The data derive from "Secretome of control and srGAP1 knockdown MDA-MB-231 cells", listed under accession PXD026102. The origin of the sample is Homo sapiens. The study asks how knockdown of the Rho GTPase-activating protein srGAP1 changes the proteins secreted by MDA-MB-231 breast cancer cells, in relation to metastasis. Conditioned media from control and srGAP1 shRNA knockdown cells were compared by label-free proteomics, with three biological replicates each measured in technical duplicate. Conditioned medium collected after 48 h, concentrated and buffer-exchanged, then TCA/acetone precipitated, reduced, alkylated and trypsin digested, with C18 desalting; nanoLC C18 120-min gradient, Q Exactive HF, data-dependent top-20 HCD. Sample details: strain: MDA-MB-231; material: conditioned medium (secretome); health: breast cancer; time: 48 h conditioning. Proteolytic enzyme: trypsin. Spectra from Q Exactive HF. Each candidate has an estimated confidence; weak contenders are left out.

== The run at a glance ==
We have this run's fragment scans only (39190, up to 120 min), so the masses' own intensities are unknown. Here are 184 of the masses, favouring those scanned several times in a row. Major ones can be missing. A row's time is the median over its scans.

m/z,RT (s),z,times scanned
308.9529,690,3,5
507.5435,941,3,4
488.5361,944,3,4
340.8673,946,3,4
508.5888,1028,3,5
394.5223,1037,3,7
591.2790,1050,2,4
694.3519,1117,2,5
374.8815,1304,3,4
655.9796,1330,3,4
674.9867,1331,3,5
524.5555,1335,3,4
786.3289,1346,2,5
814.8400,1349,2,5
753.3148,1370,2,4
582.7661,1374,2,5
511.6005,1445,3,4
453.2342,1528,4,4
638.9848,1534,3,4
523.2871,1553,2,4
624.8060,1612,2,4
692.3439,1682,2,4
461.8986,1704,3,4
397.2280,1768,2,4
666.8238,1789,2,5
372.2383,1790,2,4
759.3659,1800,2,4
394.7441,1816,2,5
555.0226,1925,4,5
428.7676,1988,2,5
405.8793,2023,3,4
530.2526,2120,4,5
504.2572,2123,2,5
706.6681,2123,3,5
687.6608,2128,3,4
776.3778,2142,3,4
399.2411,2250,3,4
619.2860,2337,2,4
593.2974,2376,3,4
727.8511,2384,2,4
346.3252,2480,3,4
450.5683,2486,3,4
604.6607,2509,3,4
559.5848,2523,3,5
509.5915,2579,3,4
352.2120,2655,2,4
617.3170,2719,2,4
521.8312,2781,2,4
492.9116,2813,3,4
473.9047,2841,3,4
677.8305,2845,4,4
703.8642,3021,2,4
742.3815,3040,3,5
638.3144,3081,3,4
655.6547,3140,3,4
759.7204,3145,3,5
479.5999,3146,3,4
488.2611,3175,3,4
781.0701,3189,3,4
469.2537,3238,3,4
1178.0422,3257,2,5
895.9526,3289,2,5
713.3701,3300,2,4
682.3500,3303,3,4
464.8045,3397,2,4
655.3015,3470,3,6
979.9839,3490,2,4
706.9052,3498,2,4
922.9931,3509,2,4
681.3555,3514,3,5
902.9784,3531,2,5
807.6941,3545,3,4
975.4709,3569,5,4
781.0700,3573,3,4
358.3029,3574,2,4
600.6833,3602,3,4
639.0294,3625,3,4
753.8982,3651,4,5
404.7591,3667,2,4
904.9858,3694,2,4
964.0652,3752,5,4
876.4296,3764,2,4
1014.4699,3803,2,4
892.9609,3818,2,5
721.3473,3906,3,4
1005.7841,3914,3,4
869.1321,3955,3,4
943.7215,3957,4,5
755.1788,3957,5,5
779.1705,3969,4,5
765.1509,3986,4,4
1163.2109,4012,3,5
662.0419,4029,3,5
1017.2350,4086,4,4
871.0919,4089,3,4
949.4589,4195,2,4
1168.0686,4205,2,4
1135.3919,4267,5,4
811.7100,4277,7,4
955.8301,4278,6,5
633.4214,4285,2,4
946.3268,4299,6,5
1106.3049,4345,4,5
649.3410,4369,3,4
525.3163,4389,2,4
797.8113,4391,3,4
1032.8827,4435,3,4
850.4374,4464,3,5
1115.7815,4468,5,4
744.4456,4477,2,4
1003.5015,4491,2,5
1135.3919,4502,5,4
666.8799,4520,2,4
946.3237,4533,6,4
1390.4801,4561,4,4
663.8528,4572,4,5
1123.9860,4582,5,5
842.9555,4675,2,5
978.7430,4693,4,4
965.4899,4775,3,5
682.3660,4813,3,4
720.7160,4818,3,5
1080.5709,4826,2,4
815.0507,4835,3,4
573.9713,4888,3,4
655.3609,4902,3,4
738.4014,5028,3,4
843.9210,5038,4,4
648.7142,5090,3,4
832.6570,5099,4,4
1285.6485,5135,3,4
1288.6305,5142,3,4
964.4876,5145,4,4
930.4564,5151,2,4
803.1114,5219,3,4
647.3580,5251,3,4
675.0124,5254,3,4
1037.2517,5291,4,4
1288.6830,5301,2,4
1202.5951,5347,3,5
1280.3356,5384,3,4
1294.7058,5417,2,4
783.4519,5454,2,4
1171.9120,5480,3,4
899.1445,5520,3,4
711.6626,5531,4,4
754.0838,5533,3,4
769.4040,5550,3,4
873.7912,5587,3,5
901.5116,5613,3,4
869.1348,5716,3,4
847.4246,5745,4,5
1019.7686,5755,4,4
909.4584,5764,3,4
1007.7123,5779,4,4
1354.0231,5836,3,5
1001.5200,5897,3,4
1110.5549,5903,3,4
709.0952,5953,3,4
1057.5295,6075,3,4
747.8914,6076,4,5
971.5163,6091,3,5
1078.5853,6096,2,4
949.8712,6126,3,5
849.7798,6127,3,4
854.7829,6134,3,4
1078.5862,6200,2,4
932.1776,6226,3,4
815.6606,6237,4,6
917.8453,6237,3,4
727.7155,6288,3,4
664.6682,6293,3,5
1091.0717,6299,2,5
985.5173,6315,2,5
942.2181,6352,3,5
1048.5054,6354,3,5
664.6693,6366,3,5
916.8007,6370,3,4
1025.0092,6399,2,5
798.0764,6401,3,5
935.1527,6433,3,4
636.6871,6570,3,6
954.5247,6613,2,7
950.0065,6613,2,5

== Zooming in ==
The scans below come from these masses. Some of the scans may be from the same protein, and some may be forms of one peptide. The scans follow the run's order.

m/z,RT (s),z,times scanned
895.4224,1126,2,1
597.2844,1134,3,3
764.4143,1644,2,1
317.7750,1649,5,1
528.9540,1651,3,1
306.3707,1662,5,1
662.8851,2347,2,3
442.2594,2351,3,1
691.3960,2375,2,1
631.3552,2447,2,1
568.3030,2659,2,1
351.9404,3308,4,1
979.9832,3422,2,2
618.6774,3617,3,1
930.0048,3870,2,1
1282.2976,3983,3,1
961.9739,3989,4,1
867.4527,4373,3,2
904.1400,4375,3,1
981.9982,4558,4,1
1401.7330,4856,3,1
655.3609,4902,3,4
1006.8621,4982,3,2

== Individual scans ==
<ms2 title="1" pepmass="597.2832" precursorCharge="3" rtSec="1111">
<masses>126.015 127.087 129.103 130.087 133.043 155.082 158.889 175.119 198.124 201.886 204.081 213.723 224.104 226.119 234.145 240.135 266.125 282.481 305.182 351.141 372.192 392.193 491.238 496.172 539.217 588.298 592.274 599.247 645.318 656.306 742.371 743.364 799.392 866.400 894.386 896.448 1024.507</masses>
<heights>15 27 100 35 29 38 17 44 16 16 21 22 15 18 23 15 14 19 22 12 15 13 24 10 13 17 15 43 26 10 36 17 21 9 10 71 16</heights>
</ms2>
Best hit: ATC[+57.0215]APQHGAPGPGPADASK
Match confidence: near certain, 99%
Protein: Filamin-A (FLNA, P21333)
Peak assignments:
m/z 234.145: y2
m/z 305.182: y3
m/z 588.298: y6
m/z 645.318: y7
m/z 742.371: y8
m/z 799.392: y9
m/z 896.448: y10
m/z 1024.507: y12
m/z 894.386: b9
m/z 129.103: y1-H2O
m/z 130.087: y1-NH3
m/z 155.082: b2-H2O
m/z 226.119: int(GAP)
m/z 266.125: int(HGA)
m/z 491.238: int(PQHGA)
m/z 133.043: imm. C(cam)

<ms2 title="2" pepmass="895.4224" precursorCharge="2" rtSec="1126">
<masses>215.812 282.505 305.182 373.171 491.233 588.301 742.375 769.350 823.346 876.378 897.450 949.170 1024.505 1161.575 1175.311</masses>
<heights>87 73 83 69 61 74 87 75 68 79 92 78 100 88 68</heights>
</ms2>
Same neutral mass as scan 1, in a different charge state and at about the same time. Recurring here: scan 1's y3, y6, y8 and y12.
Best hit: ATC[+57.0215]APQHGAPGPGPADASK
Match confidence: very likely, 90%
Protein: Filamin-A (FLNA, P21333)
Peak assignments:
m/z 305.182: y3
m/z 588.301: y6
m/z 742.375: y8
m/z 1024.505: y12
m/z 1161.575: y13
m/z 823.346: b8
m/z 876.378: b9-H2O
m/z 491.233: int(PQHGA)

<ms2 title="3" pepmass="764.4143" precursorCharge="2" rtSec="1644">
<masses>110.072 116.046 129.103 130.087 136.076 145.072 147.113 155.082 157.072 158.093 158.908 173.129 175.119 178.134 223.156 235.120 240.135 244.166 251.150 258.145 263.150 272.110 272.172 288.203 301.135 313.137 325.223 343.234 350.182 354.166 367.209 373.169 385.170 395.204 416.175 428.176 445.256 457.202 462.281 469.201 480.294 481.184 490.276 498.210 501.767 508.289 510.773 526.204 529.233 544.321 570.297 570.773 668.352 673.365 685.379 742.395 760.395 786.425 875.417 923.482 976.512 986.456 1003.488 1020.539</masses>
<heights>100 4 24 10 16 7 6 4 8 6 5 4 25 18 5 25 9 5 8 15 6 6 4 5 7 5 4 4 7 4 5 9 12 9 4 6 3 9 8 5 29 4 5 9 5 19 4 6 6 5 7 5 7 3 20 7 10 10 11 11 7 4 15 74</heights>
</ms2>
Best hit: LGSLHPHTPYHIR
Match confidence: near certain, 99%
Protein: Tyrosine-protein kinase receptor UFO (AXL, P30530)
Peak assignments:
m/z 175.119: y1
m/z 288.203: y2
m/z 685.379: y5
m/z 786.425: y6
m/z 923.482: y7
m/z 1020.539: y8
m/z 510.773: y8++
m/z 258.145: b3
m/z 508.289: b5
m/z 742.395: b7
m/z 158.093: y1-NH3
m/z 668.352: y5-NH3
m/z 501.767: y8-H2O++
m/z 570.297: y9-H2O++
m/z 240.135: b3-H2O
m/z 490.276: b5-H2O
m/z 480.294: a5
m/z 223.156: int(LH-CO)
m/z 235.120: int(HP)
m/z 251.150: int(LH)
m/z 395.204: int(GSLH)
m/z 110.072: imm. H
m/z 136.076: imm. Y

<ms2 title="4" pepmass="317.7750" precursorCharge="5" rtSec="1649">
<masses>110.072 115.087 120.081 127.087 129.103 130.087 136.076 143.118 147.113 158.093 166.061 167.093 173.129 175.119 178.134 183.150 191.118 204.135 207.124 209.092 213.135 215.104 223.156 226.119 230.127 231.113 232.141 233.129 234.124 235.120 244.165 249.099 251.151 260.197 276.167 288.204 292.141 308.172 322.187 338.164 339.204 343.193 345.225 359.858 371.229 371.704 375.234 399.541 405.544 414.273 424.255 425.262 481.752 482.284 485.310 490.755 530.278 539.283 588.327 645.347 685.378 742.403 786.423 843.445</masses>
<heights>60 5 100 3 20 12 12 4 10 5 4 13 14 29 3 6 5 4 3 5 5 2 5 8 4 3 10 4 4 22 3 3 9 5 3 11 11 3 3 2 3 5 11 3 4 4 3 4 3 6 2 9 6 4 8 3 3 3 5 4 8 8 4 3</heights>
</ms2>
Best hit: no peptide assigned

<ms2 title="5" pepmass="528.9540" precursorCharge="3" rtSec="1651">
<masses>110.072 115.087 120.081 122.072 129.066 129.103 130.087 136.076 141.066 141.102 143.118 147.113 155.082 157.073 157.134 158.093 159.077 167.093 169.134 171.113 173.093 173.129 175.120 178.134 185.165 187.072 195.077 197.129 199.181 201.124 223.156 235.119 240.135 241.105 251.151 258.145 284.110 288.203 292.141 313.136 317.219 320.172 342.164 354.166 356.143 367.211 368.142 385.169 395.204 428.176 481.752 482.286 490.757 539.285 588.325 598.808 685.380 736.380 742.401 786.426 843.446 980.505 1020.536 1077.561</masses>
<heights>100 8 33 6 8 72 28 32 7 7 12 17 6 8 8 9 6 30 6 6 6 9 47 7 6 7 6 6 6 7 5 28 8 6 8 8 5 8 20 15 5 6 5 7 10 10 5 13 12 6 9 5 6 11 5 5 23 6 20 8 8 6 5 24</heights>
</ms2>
Best hit: LGSLHPH[+57.0215]TPYHIR
Match confidence: long shot, 35%
Other candidates: LGSLHPHTPYH[+57.0215]IR - long shot, 35%
Positional isomers that this scan does not fully resolve.
Protein: Tyrosine-protein kinase receptor UFO (AXL, P30530), if the peptide is right
Peak assignments (best match):
m/z 175.120: y1
m/z 288.203: y2
m/z 588.325: y4
m/z 685.380: y5
m/z 786.426: y6
m/z 980.505: y7
m/z 490.757: y7++
m/z 1077.561: y8
m/z 539.285: y8++
m/z 736.380: y12++
m/z 171.113: b2
m/z 258.145: b3
m/z 158.093: y1-NH3
m/z 481.752: y7-H2O++
m/z 598.808: y9-H2O++
m/z 240.135: b3-H2O
m/z 143.118: a2
m/z 395.204: int(GSLH)
m/z 110.072: imm. H
m/z 136.076: imm. Y

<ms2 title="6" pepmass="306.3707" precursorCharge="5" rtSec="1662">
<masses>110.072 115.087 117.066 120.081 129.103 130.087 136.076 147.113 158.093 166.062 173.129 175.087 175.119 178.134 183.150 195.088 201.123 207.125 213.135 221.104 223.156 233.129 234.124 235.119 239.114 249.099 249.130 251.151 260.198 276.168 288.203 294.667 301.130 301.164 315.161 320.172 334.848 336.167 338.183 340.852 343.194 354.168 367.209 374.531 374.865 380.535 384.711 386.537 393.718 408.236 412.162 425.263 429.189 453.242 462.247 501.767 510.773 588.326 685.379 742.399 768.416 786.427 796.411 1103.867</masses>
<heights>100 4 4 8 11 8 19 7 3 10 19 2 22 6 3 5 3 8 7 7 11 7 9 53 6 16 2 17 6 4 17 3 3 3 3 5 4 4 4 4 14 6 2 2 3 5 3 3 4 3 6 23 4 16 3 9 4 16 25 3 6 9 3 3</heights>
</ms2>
The same neutral mass as scan 3, at another charge and at about the same time. Shared peaks include scan 3's b7, y1, y2, y5, y6 and y8++.
Best hit: LGSLHPHTPYHIR
Match confidence: near certain, 99%
Protein: Tyrosine-protein kinase receptor UFO (AXL, P30530)
Peak assignments:
m/z 175.119: y1
m/z 288.203: y2
m/z 425.263: y3
m/z 213.135: y3++
m/z 588.326: y4
m/z 294.667: y4++
m/z 685.379: y5
m/z 343.194: y5++
m/z 786.427: y6
m/z 393.718: y6++
m/z 462.247: y7++
m/z 510.773: y8++
m/z 340.852: y8+++
m/z 386.537: y9+++
m/z 453.242: y11+++
m/z 742.399: b7
m/z 158.093: y1-NH3
m/z 408.236: y3-NH3
m/z 768.416: y6-H2O
m/z 384.711: y6-H2O++
m/z 501.767: y8-H2O++
m/z 173.129: int(SL-CO)
m/z 201.123: int(SL)
m/z 207.125: int(HP-CO)
m/z 221.104: int(HT-H2O)
m/z 223.156: int(LH-CO)
m/z 235.119: int(HP)
m/z 239.114: int(HT)
m/z 251.151: int(LH)
m/z 301.130: int(YH)
m/z 320.172: int(SLH-H2O)
m/z 336.167: int(PHT)
m/z 338.183: int(SLH)
m/z 110.072: imm. H
m/z 136.076: imm. Y

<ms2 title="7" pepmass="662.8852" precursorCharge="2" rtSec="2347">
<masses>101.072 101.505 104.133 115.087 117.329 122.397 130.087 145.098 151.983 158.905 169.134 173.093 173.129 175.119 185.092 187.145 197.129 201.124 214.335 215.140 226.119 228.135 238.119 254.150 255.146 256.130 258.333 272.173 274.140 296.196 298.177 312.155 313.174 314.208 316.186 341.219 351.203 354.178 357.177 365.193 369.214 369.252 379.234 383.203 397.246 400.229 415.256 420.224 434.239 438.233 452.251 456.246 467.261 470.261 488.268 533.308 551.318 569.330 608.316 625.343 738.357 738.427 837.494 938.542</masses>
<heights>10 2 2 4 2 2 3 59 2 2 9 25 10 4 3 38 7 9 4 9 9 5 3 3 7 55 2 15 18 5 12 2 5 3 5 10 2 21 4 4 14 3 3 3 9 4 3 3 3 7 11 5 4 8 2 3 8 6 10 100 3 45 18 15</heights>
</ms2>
Best hit: TATITVLPQQPR
Match confidence: near certain, 99%
Protein: Tyrosine-protein kinase receptor UFO (AXL, P30530)
Peak assignments:
m/z 175.119: y1
m/z 272.173: y2
m/z 400.229: y3
m/z 625.343: y5
m/z 738.427: y6
m/z 837.494: y7
m/z 938.542: y8
m/z 173.093: b2
m/z 274.140: b3
m/z 488.268: b5
m/z 255.146: y2-NH3
m/z 383.203: y3-NH3
m/z 608.316: y5-NH3
m/z 256.130: b3-H2O
m/z 369.214: b4-H2O
m/z 470.261: b5-H2O
m/z 569.330: b6-H2O
m/z 145.098: a2
m/z 173.129: int(TV-CO)
m/z 187.145: int(TI-CO)
m/z 197.129: int(TI-H2O)
m/z 201.124: int(TV)
m/z 215.140: int(TI)
m/z 226.119: int(PQ)
m/z 296.196: int(ITV-H2O)
m/z 298.177: int(TIT-H2O)
m/z 314.208: int(ITV)
m/z 316.186: int(TIT)
m/z 354.178: int(PQQ)
m/z 415.256: int(TITV)
m/z 467.261: int(LPQQ)
m/z 101.072: imm. Q

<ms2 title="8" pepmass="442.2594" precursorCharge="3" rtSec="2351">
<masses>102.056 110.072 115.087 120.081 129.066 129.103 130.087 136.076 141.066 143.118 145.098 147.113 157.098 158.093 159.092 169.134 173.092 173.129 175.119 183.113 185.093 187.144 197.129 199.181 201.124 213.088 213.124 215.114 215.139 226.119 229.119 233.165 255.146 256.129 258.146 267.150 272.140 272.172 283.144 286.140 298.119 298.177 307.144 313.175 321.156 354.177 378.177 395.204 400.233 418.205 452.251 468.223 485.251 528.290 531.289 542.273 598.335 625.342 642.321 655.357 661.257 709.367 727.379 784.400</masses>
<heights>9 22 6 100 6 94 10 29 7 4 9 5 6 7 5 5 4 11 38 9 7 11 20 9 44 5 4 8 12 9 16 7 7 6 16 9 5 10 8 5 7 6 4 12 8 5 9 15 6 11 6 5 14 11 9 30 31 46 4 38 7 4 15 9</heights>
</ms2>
The same neutral mass as scan 7, in a different charge state and at about the same time. Shared peaks include scan 7's b2, y1, y2, y3 and y5.
Best hit: TATITVLPQQPR
Match confidence: near certain, 99%
Protein: Tyrosine-protein kinase receptor UFO (AXL, P30530)
Peak assignments:
m/z 175.119: y1
m/z 272.172: y2
m/z 400.233: y3
m/z 528.290: y4
m/z 625.342: y5
m/z 313.175: y5++
m/z 173.092: b2
m/z 158.093: y1-NH3
m/z 255.146: y2-NH3
m/z 256.129: b3-H2O
m/z 145.098: a2

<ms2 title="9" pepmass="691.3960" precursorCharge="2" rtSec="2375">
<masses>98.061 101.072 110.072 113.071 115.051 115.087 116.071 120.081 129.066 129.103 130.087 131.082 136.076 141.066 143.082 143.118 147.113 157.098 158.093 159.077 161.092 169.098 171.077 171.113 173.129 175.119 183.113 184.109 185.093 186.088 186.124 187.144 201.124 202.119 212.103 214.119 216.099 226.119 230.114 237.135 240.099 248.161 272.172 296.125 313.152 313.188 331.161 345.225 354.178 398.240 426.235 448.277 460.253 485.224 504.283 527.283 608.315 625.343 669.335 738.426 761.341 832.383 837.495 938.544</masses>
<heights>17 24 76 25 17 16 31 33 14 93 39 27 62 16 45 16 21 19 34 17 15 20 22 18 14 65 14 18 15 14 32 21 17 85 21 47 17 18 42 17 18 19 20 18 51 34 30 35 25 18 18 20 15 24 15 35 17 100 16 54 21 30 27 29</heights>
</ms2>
Against scan 8, the neutral mass is about 57.02 Da heavier. Recurring here: scan 8's y1, y2 and y5. Moved by the same mass: that scan's b2 to 230.114.
Best hit: [+57.0215]-TATITVLPQQPR
Match confidence: very likely, 85%
Protein: Tyrosine-protein kinase receptor UFO (AXL, P30530)
Peak assignments:
m/z 175.119: y1
m/z 272.172: y2
m/z 625.343: y5
m/z 738.426: y6
m/z 837.495: y7
m/z 938.544: y8
m/z 159.077: b1
m/z 230.114: b2
m/z 331.161: b3
m/z 158.093: y1-NH3
m/z 608.315: y5-NH3
m/z 212.103: b2-H2O
m/z 313.152: b3-H2O
m/z 426.235: b4-H2O
m/z 527.283: b5-H2O
m/z 131.082: a1
m/z 202.119: a2
m/z 354.178: int(PQQ)
m/z 101.072: imm. Q

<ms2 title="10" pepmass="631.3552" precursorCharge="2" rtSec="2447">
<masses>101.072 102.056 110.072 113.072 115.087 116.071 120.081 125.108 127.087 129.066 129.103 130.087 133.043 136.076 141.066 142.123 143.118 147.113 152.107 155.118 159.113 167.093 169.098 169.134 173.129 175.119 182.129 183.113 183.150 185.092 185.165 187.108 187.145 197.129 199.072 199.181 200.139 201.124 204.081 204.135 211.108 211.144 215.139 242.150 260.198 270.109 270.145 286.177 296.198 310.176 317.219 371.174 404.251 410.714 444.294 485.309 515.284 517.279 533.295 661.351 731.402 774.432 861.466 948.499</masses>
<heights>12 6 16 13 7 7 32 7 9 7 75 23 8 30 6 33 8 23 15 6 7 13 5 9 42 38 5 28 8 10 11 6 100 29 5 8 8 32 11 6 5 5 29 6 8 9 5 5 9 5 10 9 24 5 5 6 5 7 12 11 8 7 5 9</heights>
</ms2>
Best hit: LTVSSLQESGLK
Match confidence: near certain, 99%
Protein: Filamin-A (FLNA, P21333)
Peak assignments:
m/z 147.113: y1
m/z 260.198: y2
m/z 317.219: y3
m/z 404.251: y4
m/z 533.295: y5
m/z 661.351: y6
m/z 774.432: y7
m/z 861.466: y8
m/z 948.499: y9
m/z 215.139: b2
m/z 129.103: y1-H2O
m/z 130.087: y1-NH3
m/z 515.284: y5-H2O
m/z 197.129: b2-H2O
m/z 296.198: b3-H2O
m/z 187.145: a2
m/z 101.072: imm. Q
m/z 102.056: imm. E

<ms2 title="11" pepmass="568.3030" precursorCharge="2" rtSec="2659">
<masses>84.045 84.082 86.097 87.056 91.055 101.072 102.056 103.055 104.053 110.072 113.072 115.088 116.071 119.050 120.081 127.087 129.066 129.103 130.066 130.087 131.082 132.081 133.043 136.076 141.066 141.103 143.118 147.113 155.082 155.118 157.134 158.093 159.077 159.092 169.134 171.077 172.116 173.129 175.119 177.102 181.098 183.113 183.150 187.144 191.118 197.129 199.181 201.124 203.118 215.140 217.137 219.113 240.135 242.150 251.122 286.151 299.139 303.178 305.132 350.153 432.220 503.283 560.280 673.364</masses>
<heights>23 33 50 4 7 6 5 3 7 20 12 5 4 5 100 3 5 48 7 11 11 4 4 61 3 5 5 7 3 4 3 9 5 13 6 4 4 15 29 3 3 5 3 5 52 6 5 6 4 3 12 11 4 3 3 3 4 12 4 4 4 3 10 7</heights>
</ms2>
Best hit: AFMIIQEQR
Match confidence: near certain, 99%
Protein: CUB domain-containing protein 1 (CDCP1, Q9H5V8)
Peak assignments:
m/z 175.119: y1
m/z 303.178: y2
m/z 432.220: y3
m/z 560.280: y4
m/z 673.364: y5
m/z 219.113: b2
m/z 350.153: b3
m/z 158.093: y1-NH3
m/z 286.151: y2-NH3
m/z 191.118: a2
m/z 242.150: int(IQ)
m/z 84.045: imm. E-H2O
m/z 86.097: imm. L/I
m/z 101.072: imm. Q
m/z 102.056: imm. E
m/z 104.053: imm. M
m/z 120.081: imm. F

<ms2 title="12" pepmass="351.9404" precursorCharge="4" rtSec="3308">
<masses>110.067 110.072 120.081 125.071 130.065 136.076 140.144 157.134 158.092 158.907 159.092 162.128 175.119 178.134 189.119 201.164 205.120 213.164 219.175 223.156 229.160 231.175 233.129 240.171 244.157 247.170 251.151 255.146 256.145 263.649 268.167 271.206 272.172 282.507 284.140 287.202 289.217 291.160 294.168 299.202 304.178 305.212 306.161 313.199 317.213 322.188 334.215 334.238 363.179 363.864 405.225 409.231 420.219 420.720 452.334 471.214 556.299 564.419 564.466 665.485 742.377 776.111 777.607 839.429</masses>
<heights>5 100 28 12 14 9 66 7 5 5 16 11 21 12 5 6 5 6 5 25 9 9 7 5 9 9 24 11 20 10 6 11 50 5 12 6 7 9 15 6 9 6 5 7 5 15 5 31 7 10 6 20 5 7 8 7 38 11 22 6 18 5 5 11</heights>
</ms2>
Best hit: MALHLPWFHPR
Match confidence: near certain, 99%
Protein: CUB domain-containing protein 1 (CDCP1, Q9H5V8)
Peak assignments:
m/z 175.119: y1
m/z 272.172: y2
m/z 409.231: y3
m/z 205.120: y3++
m/z 556.299: y4
m/z 742.377: y5
m/z 839.429: y6
m/z 420.219: y6++
m/z 363.864: y8+++
m/z 158.092: y1-NH3
m/z 255.146: y2-NH3
m/z 363.179: y5-NH3++
m/z 322.188: int(ALH)
m/z 471.214: int(WFH)
m/z 110.072: imm. H
m/z 120.081: imm. F
m/z 159.092: imm. W

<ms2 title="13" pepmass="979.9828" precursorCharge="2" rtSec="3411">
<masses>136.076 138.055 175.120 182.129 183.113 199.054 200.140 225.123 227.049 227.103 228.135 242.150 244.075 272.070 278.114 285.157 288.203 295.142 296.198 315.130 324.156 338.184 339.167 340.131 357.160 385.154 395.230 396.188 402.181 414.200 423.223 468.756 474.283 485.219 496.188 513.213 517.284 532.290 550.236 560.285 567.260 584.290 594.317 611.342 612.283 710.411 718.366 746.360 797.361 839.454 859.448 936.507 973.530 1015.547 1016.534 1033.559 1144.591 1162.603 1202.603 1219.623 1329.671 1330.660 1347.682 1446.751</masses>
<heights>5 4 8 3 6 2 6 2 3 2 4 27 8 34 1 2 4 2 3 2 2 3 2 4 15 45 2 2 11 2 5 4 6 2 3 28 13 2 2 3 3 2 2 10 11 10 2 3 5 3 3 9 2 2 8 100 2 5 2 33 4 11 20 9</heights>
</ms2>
Best hit: C[+57.0215]Q[-17.0265]LQVQGEPPEVHWLR
Match confidence: toss-up, 60%
Other candidates: C[+57.0215]QLQ[-17.0265]VQGEPPEVHWLR - long shot, 10%
Positional isomers that this scan does not fully resolve.
Protein: Tyrosine-protein kinase receptor UFO (AXL, P30530), if the peptide is right
Peak assignments (best match):
m/z 175.120: y1
m/z 288.203: y2
m/z 474.283: y3
m/z 611.342: y4
m/z 710.411: y5
m/z 839.454: y6
m/z 936.507: y7
m/z 1033.559: y8
m/z 517.284: y8++
m/z 1162.603: y9
m/z 1219.623: y10
m/z 1347.682: y11
m/z 1446.751: y12
m/z 272.070: b2
m/z 385.154: b3
m/z 513.213: b4
m/z 612.283: b5
m/z 797.361: b7
m/z 594.317: y4-NH3
m/z 1015.547: y8-H2O
m/z 1016.534: y8-NH3
m/z 1144.591: y9-H2O
m/z 1202.603: y10-NH3
m/z 1329.671: y11-H2O
m/z 1330.660: y11-NH3
m/z 496.188: b4-NH3
m/z 244.075: a2
m/z 357.160: a3
m/z 485.219: a4
m/z 584.290: a5
m/z 200.140: int(QV-CO)
m/z 225.123: int(Q[-17.0265]L)
m/z 227.103: int(EP)
m/z 228.135: int(QV)
m/z 242.150: int(LQ)
m/z 285.157: int(VQG)
m/z 315.130: int(QGE)
m/z 324.156: int(EPP)
m/z 414.200: int(VQGE)
m/z 423.223: int(PPEV)
m/z 560.285: int(PPEVH)
m/z 746.360: int(PPEVHW)

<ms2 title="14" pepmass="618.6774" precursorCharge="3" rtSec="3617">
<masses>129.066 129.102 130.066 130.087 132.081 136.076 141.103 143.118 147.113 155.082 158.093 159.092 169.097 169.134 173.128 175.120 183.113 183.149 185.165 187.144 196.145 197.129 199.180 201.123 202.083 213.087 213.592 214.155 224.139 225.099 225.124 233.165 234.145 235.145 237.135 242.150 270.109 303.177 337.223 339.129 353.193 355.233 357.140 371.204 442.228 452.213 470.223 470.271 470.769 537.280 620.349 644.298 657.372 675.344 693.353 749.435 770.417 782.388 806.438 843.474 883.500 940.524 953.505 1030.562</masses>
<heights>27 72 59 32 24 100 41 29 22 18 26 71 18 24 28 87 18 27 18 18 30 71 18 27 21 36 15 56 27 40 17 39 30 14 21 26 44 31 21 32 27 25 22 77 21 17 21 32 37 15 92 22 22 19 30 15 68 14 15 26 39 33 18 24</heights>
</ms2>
Best hit: QLLPDGSLFISNVVHSK
Match confidence: near certain, 99%
Protein: Neogenin (NEO1, Q92859)
Peak assignments:
m/z 147.113: y1
m/z 234.145: y2
m/z 371.204: y3
m/z 470.271: y4
m/z 770.417: y7
m/z 883.500: y8
m/z 1030.562: y9
m/z 242.150: b2
m/z 355.233: b3
m/z 129.102: y1-H2O
m/z 130.087: y1-NH3
m/z 353.193: y3-H2O
m/z 224.139: b2-H2O
m/z 225.124: b2-NH3
m/z 337.223: b3-H2O
m/z 693.353: b7-H2O
m/z 806.438: b8-H2O
m/z 953.505: b9-H2O
m/z 214.155: a2
m/z 270.109: int(PDG)
m/z 357.140: int(PDGS)
m/z 470.223: int(PDGSL)

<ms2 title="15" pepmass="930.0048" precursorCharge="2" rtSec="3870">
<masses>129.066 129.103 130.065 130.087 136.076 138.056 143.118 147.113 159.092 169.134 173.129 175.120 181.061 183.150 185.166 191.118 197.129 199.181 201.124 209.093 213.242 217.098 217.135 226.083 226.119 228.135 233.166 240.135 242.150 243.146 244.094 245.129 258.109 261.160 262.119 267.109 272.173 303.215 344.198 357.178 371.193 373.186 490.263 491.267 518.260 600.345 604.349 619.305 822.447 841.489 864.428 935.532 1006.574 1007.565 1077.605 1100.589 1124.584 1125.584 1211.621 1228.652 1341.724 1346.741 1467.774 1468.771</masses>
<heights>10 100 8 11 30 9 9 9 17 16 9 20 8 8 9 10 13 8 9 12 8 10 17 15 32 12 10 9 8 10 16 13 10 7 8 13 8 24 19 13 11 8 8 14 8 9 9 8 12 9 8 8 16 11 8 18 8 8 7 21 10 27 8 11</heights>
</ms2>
Best hit: FAADLLQC[+57.0215]VQLTVQPR
Match confidence: very likely, 90%
Protein: Plexin-A1 (PLXNA1, Q9UIW2)
Peak assignments:
m/z 175.120: y1
m/z 272.173: y2
m/z 600.345: y5
m/z 841.489: y7
m/z 1100.589: y9
m/z 1228.652: y10
m/z 1341.724: y11
m/z 518.260: b5
m/z 1211.621: y10-NH3
m/z 191.118: a2
m/z 490.263: a5

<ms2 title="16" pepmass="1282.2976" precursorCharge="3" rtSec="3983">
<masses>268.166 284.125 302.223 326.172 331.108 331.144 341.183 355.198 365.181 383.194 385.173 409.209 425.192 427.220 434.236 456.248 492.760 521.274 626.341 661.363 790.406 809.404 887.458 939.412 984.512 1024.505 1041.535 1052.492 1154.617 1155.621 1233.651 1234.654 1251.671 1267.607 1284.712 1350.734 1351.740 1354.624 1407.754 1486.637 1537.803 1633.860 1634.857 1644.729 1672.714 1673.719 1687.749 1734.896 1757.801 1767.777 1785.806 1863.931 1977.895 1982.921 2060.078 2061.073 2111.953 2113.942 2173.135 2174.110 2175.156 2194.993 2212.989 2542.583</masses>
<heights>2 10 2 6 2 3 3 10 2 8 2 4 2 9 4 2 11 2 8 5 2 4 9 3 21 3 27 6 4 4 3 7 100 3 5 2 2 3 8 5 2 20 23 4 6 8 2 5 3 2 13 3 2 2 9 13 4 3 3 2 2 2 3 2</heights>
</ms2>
Best hit: VAC[+57.0215]TSSQGPSSWTHWLPVETPEGVPLGPPENISATR
Match confidence: very likely, 90%
Protein: Tyrosine-protein kinase receptor UFO (AXL, P30530)
Peak assignments:
m/z 434.236: y4
m/z 661.363: y6
m/z 790.406: y7
m/z 887.458: y8
m/z 984.512: y9
m/z 492.760: y9++
m/z 1041.535: y10
m/z 521.274: y10++
m/z 1154.617: y11
m/z 1251.671: y12
m/z 626.341: y12++
m/z 1350.734: y13
m/z 1407.754: y14
m/z 1633.860: y16
m/z 1734.896: y17
m/z 1863.931: y18
m/z 2060.078: y20
m/z 2173.135: y21
m/z 331.144: b3
m/z 1486.637: b14
m/z 1672.714: b15
m/z 1785.806: b16
m/z 1024.505: y10-NH3
m/z 1233.651: y12-H2O
m/z 1234.654: y12-NH3
m/z 1767.777: b16-H2O
m/z 2194.993: b20-NH3
m/z 1644.729: a15
m/z 1757.801: a16
m/z 268.166: int(PLG)
m/z 284.125: int(PEG)
m/z 326.172: int(PVE)
m/z 383.194: int(PEGV)
m/z 385.173: int(TPEG)
m/z 425.192: int(WTH)
m/z 427.220: int(PVET)
m/z 1155.621: y11 M+1
m/z 1351.740: y13 M+1
m/z 1634.857: y16 M+1
m/z 1673.719: b15 M+1
m/z 2061.073: y20 M+1

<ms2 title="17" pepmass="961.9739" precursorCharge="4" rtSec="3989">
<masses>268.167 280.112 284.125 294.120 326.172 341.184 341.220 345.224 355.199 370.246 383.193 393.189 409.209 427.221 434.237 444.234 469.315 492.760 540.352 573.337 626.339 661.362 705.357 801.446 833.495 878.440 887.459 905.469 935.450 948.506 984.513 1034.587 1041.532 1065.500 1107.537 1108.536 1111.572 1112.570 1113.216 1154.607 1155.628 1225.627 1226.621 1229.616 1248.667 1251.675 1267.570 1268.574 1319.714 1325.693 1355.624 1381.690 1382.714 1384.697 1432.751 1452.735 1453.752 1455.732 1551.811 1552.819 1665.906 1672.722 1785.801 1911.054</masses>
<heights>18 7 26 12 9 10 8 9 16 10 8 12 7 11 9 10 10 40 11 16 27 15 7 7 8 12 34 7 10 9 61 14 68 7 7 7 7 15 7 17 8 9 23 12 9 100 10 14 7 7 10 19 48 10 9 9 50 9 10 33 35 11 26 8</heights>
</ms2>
The same neutral mass as scan 16, in a different charge state and at about the same time. Recurring here: scan 16's y4, y6, y8, y9, y9++, y10, y12 and y12++.
Best hit: VAC[+57.0215]TSSQGPSSWTHWLPVETPEGVPLGPPENISATR
Match confidence: very likely, 90%
Protein: Tyrosine-protein kinase receptor UFO (AXL, P30530)
Peak assignments:
m/z 434.237: y4
m/z 661.362: y6
m/z 887.459: y8
m/z 444.234: y8++
m/z 984.513: y9
m/z 492.760: y9++
m/z 1041.532: y10
m/z 1251.675: y12
m/z 626.339: y12++
m/z 1672.722: b15
m/z 1785.801: b16
m/z 268.167: int(PLG)
m/z 284.125: int(PEG)
m/z 326.172: int(PVE)
m/z 383.193: int(PEGV)
m/z 427.221: int(PVET)
Probable co-eluting peptide: KQIVAGVNYFLDVELGR, charge 2, m/z 961.03; its peaks: y3 345.224, b3 370.246, b4 469.315, b5 540.352, y5 573.337, y7 801.446, y10 1225.627, y14 1551.811

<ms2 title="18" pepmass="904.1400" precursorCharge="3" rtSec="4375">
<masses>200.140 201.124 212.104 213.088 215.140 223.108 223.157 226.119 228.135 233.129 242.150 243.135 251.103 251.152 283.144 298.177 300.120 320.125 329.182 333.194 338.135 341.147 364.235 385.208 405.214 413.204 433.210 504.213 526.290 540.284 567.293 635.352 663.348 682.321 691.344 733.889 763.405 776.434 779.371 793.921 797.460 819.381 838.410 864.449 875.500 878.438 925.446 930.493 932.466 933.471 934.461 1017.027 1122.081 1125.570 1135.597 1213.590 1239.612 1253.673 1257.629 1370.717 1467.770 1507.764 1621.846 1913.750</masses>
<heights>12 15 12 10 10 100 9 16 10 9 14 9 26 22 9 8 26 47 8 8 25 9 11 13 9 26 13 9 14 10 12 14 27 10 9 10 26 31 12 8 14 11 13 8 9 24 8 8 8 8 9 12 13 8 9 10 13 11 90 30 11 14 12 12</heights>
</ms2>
Best hit: SYSLQVPSDILHLPVELHDFSWK
Match confidence: near certain, 99%
Protein: CUB domain-containing protein 1 (CDCP1, Q9H5V8)
Peak assignments:
m/z 333.194: y2
m/z 567.293: y4
m/z 682.321: y5
m/z 819.381: y6
m/z 932.466: y7
m/z 1257.629: y10
m/z 1370.717: y11
m/z 1507.764: y12
m/z 1017.027: y17++
m/z 251.103: b2
m/z 338.135: b3
m/z 1239.612: y10-H2O
m/z 1122.081: y19-NH3++
m/z 320.125: b3-H2O
m/z 433.210: b4-H2O
m/z 223.108: a2
m/z 200.140: int(QV-CO)
m/z 201.124: int(SL)
m/z 215.140: int(EL-CO)
m/z 223.157: int(LH-CO)
m/z 228.135: int(QV)
m/z 242.150: int(LQ)
m/z 243.135: int(EL)
m/z 251.152: int(LH)
m/z 300.120: int(PSD)
m/z 329.182: int(SLQ)
m/z 364.235: int(ILH)
m/z 413.204: int(PSDI)
m/z 526.290: int(PSDIL)
m/z 663.348: int(PSDILH)
m/z 691.344: int(PVELHD)
m/z 933.471: y7 M+1

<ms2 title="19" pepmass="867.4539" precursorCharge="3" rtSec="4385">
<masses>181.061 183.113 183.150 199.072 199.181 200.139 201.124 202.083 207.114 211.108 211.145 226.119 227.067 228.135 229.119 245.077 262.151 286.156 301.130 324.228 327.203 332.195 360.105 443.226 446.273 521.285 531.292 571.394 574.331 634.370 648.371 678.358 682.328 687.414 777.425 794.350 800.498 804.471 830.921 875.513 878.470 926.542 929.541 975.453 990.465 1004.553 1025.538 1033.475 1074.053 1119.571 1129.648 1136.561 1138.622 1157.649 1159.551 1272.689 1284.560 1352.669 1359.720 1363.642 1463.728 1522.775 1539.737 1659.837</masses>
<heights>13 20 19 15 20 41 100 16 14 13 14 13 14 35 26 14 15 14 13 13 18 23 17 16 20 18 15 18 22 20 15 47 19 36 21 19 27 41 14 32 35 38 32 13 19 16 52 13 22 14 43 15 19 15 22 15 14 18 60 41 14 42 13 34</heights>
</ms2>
Best hit: ALAHQLGLAEDEDVLFTVFAQGQK
Match confidence: near certain, 99%
Protein: Plexin-A1 (PLXNA1, Q9UIW2)
Peak assignments:
m/z 332.195: y3
m/z 531.292: y5
m/z 678.358: y6
m/z 777.425: y7
m/z 878.470: y8
m/z 1025.538: y9
m/z 1138.622: y10
m/z 521.285: b5
m/z 634.370: b6
m/z 804.471: b8
m/z 875.513: b9
m/z 1004.553: b10
m/z 1119.571: b11
m/z 1363.642: b13
m/z 682.328: b13++
m/z 443.226: y4-NH3
m/z 1463.728: y13-H2O
m/z 360.105: int(DED)

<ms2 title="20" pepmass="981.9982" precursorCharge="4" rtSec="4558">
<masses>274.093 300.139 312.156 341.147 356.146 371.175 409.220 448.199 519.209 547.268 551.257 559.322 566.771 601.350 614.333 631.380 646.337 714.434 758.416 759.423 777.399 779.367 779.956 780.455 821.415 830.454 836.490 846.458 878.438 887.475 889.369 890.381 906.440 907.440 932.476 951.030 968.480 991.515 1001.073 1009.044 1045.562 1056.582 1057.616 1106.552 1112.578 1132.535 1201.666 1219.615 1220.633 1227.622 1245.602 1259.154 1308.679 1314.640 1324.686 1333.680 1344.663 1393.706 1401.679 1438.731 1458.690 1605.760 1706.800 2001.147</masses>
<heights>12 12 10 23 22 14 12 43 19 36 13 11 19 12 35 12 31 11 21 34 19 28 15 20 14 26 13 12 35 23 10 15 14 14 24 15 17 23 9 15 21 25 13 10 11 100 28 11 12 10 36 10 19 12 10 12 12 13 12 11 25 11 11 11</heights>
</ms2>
Best hit: YFHVVIAGPQDSPFEGGTFKLELFLPEEYPMAAPK
Match confidence: very likely, 90%
Protein: Ubiquitin-conjugating enzyme E2 N (UBE2N, P61088)
Peak assignments:
m/z 614.333: y6
m/z 777.399: y7
m/z 906.440: y8
m/z 1132.535: y10
m/z 566.771: y10++
m/z 1245.602: y11
m/z 448.199: b3
m/z 547.268: b4
m/z 646.337: b5
m/z 759.423: b6
m/z 830.454: b7
m/z 887.475: b8
m/z 1112.578: b10
m/z 1227.622: b11
m/z 1314.640: b12
m/z 1393.706: b13-H2O
m/z 300.139: int(PMA)
m/z 341.147: int(PQD)
m/z 356.146: int(PEE)
m/z 371.175: int(PMAA)
m/z 519.209: int(PEEY)
m/z 907.440: y8 M+1

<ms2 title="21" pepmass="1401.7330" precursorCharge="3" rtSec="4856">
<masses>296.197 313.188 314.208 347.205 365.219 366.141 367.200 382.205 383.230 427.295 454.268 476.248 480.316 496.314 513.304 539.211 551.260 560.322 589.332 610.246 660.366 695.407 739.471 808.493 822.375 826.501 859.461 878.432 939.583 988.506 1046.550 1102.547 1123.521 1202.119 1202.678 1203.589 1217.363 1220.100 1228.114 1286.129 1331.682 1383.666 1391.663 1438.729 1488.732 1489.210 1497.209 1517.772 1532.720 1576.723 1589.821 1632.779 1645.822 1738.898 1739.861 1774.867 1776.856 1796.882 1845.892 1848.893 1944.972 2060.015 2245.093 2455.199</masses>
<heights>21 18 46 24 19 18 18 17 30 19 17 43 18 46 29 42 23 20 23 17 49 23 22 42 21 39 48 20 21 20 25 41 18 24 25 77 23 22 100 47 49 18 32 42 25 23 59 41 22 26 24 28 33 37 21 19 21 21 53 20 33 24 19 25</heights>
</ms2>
Best hit: TVLLSIQALLSAPNPDDPLANDVAEQWKTNEAQAIETAR
Match confidence: near certain, 99%
Protein: Ubiquitin-conjugating enzyme E2 N (UBE2N, P61088)
Peak assignments:
m/z 347.205: y3
m/z 476.248: y4
m/z 589.332: y5
m/z 660.366: y6
m/z 859.461: y8
m/z 988.506: y9
m/z 1102.547: y10
m/z 1203.589: y11
m/z 1331.682: y12
m/z 1517.772: y13
m/z 1645.822: y14
m/z 1774.867: y15
m/z 1845.892: y16
m/z 1944.972: y17
m/z 2060.015: y18
m/z 2245.093: y20
m/z 2455.199: y22
m/z 1228.114: y22++
m/z 1391.663: y25++
m/z 1497.209: y27++
m/z 1532.720: y28++
m/z 1632.779: y30++
m/z 314.208: b3
m/z 427.295: b4
m/z 826.501: b8
m/z 939.583: b9
m/z 296.197: b3-H2O
m/z 496.314: b5-H2O
m/z 808.493: b8-H2O
m/z 313.188: int(IQA)
m/z 539.211: int(PNPDD)

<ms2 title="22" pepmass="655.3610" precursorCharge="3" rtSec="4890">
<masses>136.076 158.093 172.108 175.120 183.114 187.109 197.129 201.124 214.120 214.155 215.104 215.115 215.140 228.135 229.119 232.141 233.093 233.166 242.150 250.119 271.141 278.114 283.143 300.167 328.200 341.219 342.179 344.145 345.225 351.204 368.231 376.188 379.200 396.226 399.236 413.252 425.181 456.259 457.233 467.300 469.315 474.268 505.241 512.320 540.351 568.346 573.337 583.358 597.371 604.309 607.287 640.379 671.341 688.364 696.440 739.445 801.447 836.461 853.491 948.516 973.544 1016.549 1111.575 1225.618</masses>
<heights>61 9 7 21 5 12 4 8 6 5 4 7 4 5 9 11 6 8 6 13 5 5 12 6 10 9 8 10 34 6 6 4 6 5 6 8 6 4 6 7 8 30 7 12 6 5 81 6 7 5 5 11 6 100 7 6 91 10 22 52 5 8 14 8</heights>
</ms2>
Best hit: GVNKLPPPSVMIEEINAR
Match confidence: toss-up, 60%
Protein: Flavin-containing monooxygenase 1 (FMO1, Q01740), if the peptide is right
Peak assignments:
m/z 175.120: y1
m/z 271.141: b3
m/z 399.236: b4
m/z 512.320: b5
m/z 158.093: y1-NH3
m/z 456.259: y4-NH3

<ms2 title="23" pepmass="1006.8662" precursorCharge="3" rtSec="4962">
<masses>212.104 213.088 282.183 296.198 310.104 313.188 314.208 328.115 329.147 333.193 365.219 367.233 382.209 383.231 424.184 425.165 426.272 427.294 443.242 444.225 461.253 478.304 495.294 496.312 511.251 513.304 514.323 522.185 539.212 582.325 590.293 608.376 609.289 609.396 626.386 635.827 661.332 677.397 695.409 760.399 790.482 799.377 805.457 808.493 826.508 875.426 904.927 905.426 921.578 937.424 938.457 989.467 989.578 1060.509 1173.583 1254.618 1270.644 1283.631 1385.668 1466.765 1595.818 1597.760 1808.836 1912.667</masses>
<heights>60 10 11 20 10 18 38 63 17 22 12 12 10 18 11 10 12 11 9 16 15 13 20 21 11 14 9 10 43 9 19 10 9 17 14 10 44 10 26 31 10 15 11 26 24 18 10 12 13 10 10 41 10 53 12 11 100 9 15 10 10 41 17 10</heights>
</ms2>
Against scan 21, this peptide measures about 1184.60 Da lighter. Shared peaks include that scan's b3, b4 and b8. Shifted by that mass, divided by the ion's charge: that scan's y18 to 875.426 (y7 here), y20 to 1060.509 (y9 here), y22++ to 635.827 (y11++ here), y25++ to 799.377 (y14++ here), y27++ to 904.927 (y16++ here).
Best hit: TVLLSIQALLSAPNPDDPLANDVAEQWK
Match confidence: near certain, 99%
Protein: Ubiquitin-conjugating enzyme E2 N (UBE2N, P61088)
Peak assignments:
m/z 333.193: y2
m/z 461.253: y3
m/z 590.293: y4
m/z 661.332: y5
m/z 760.399: y6
m/z 875.426: y7
m/z 989.467: y8
m/z 1060.509: y9
m/z 1173.583: y10
m/z 1270.644: y11
m/z 635.827: y11++
m/z 1385.668: y12
m/z 1597.760: y14
m/z 799.377: y14++
m/z 1808.836: y16
m/z 904.927: y16++
m/z 314.208: b3
m/z 427.294: b4
m/z 514.323: b5
m/z 826.508: b8
m/z 443.242: y3-H2O
m/z 444.225: y3-NH3
m/z 296.198: b3-H2O
m/z 496.312: b5-H2O
m/z 609.396: b6-H2O
m/z 808.493: b8-H2O
m/z 921.578: b9-H2O
m/z 212.104: int(PN)
m/z 213.088: int(PD)
m/z 282.183: int(PLA)
m/z 313.188: int(IQA)
m/z 328.115: int(PDD)
m/z 329.147: int(NDV)
m/z 424.184: int(PNPD)
m/z 425.165: int(PDDP)
m/z 426.272: int(IQAL)
m/z 511.251: int(PLAND)
m/z 539.212: int(PNPDD)
m/z 609.289: int(PDDPLA)
m/z 905.426: y16++ M+1

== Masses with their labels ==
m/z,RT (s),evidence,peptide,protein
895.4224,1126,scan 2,ATC[+57.0215]APQHGAPGPGPADASK,FLNA
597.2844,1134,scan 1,ATC[+57.0215]APQHGAPGPGPADASK,FLNA
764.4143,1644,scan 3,LGSLHPHTPYHIR,AXL
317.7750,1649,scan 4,unassigned,-
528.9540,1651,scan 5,LGSLHPH[+57.0215]TPYHIR (only a guess),"AXL, if the peptide is right"
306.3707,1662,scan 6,LGSLHPHTPYHIR,AXL
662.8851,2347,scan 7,TATITVLPQQPR,AXL
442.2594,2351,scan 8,TATITVLPQQPR,AXL
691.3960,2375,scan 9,[+57.0215]-TATITVLPQQPR,AXL
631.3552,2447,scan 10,LTVSSLQESGLK,FLNA
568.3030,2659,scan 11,AFMIIQEQR,CDCP1
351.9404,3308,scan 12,MALHLPWFHPR,CDCP1
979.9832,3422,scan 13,C[+57.0215]Q[-17.0265]LQVQGEPPEVHWLR (uncertain),"AXL, if the peptide is right"
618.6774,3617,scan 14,QLLPDGSLFISNVVHSK,NEO1
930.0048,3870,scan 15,FAADLLQC[+57.0215]VQLTVQPR,PLXNA1
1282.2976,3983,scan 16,VAC[+57.0215]TSSQGPSSWTHWLPVETPEGVPLGPPENISATR,AXL
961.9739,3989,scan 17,VAC[+57.0215]TSSQGPSSWTHWLPVETPEGVPLGPPENISATR,AXL
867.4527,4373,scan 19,ALAHQLGLAEDEDVLFTVFAQGQK,PLXNA1
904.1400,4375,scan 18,SYSLQVPSDILHLPVELHDFSWK,CDCP1
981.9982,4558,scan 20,YFHVVIAGPQDSPFEGGTFKLELFLPEEYPMAAPK,UBE2N
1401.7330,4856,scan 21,TVLLSIQALLSAPNPDDPLANDVAEQWKTNEAQAIETAR,UBE2N
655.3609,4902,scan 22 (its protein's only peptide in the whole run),GVNKLPPPSVMIEEINAR (uncertain),"FMO1, if the peptide is right (rests on one peptide)"
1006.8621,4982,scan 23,TVLLSIQALLSAPNPDDPLANDVAEQWK,UBE2N

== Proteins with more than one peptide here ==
- Scans 1, 2 and 10: 2 peptides of Filamin-A (FLNA, P21333). These scans cover residues 2335-2346 and 2541-2559 of its 2647 residues.
- Scans 3, 6, 7, 8, 9, 16 and 17: 3 peptides of Tyrosine-protein kinase receptor UFO (AXL, P30530). These scans cover residues 218-229 and 296-344 of its 894 residues. Scans 5 and 13 may belong here too.
- Scans 11, 12 and 18: 3 peptides of CUB domain-containing protein 1 (CDCP1, Q9H5V8). These scans cover residues 194-204, 427-449 and 604-612 of its 836 residues.
- Scans 15 and 19: 2 peptides of Plexin-A1 (PLXNA1, Q9UIW2). These scans cover residues 323-346 and 556-571 of its 1896 residues.
- Scans 20, 21 and 23: 3 peptides of Ubiquitin-conjugating enzyme E2 N (UBE2N, P61088). These scans cover residues 34-68 and 103-141 of its 152 residues.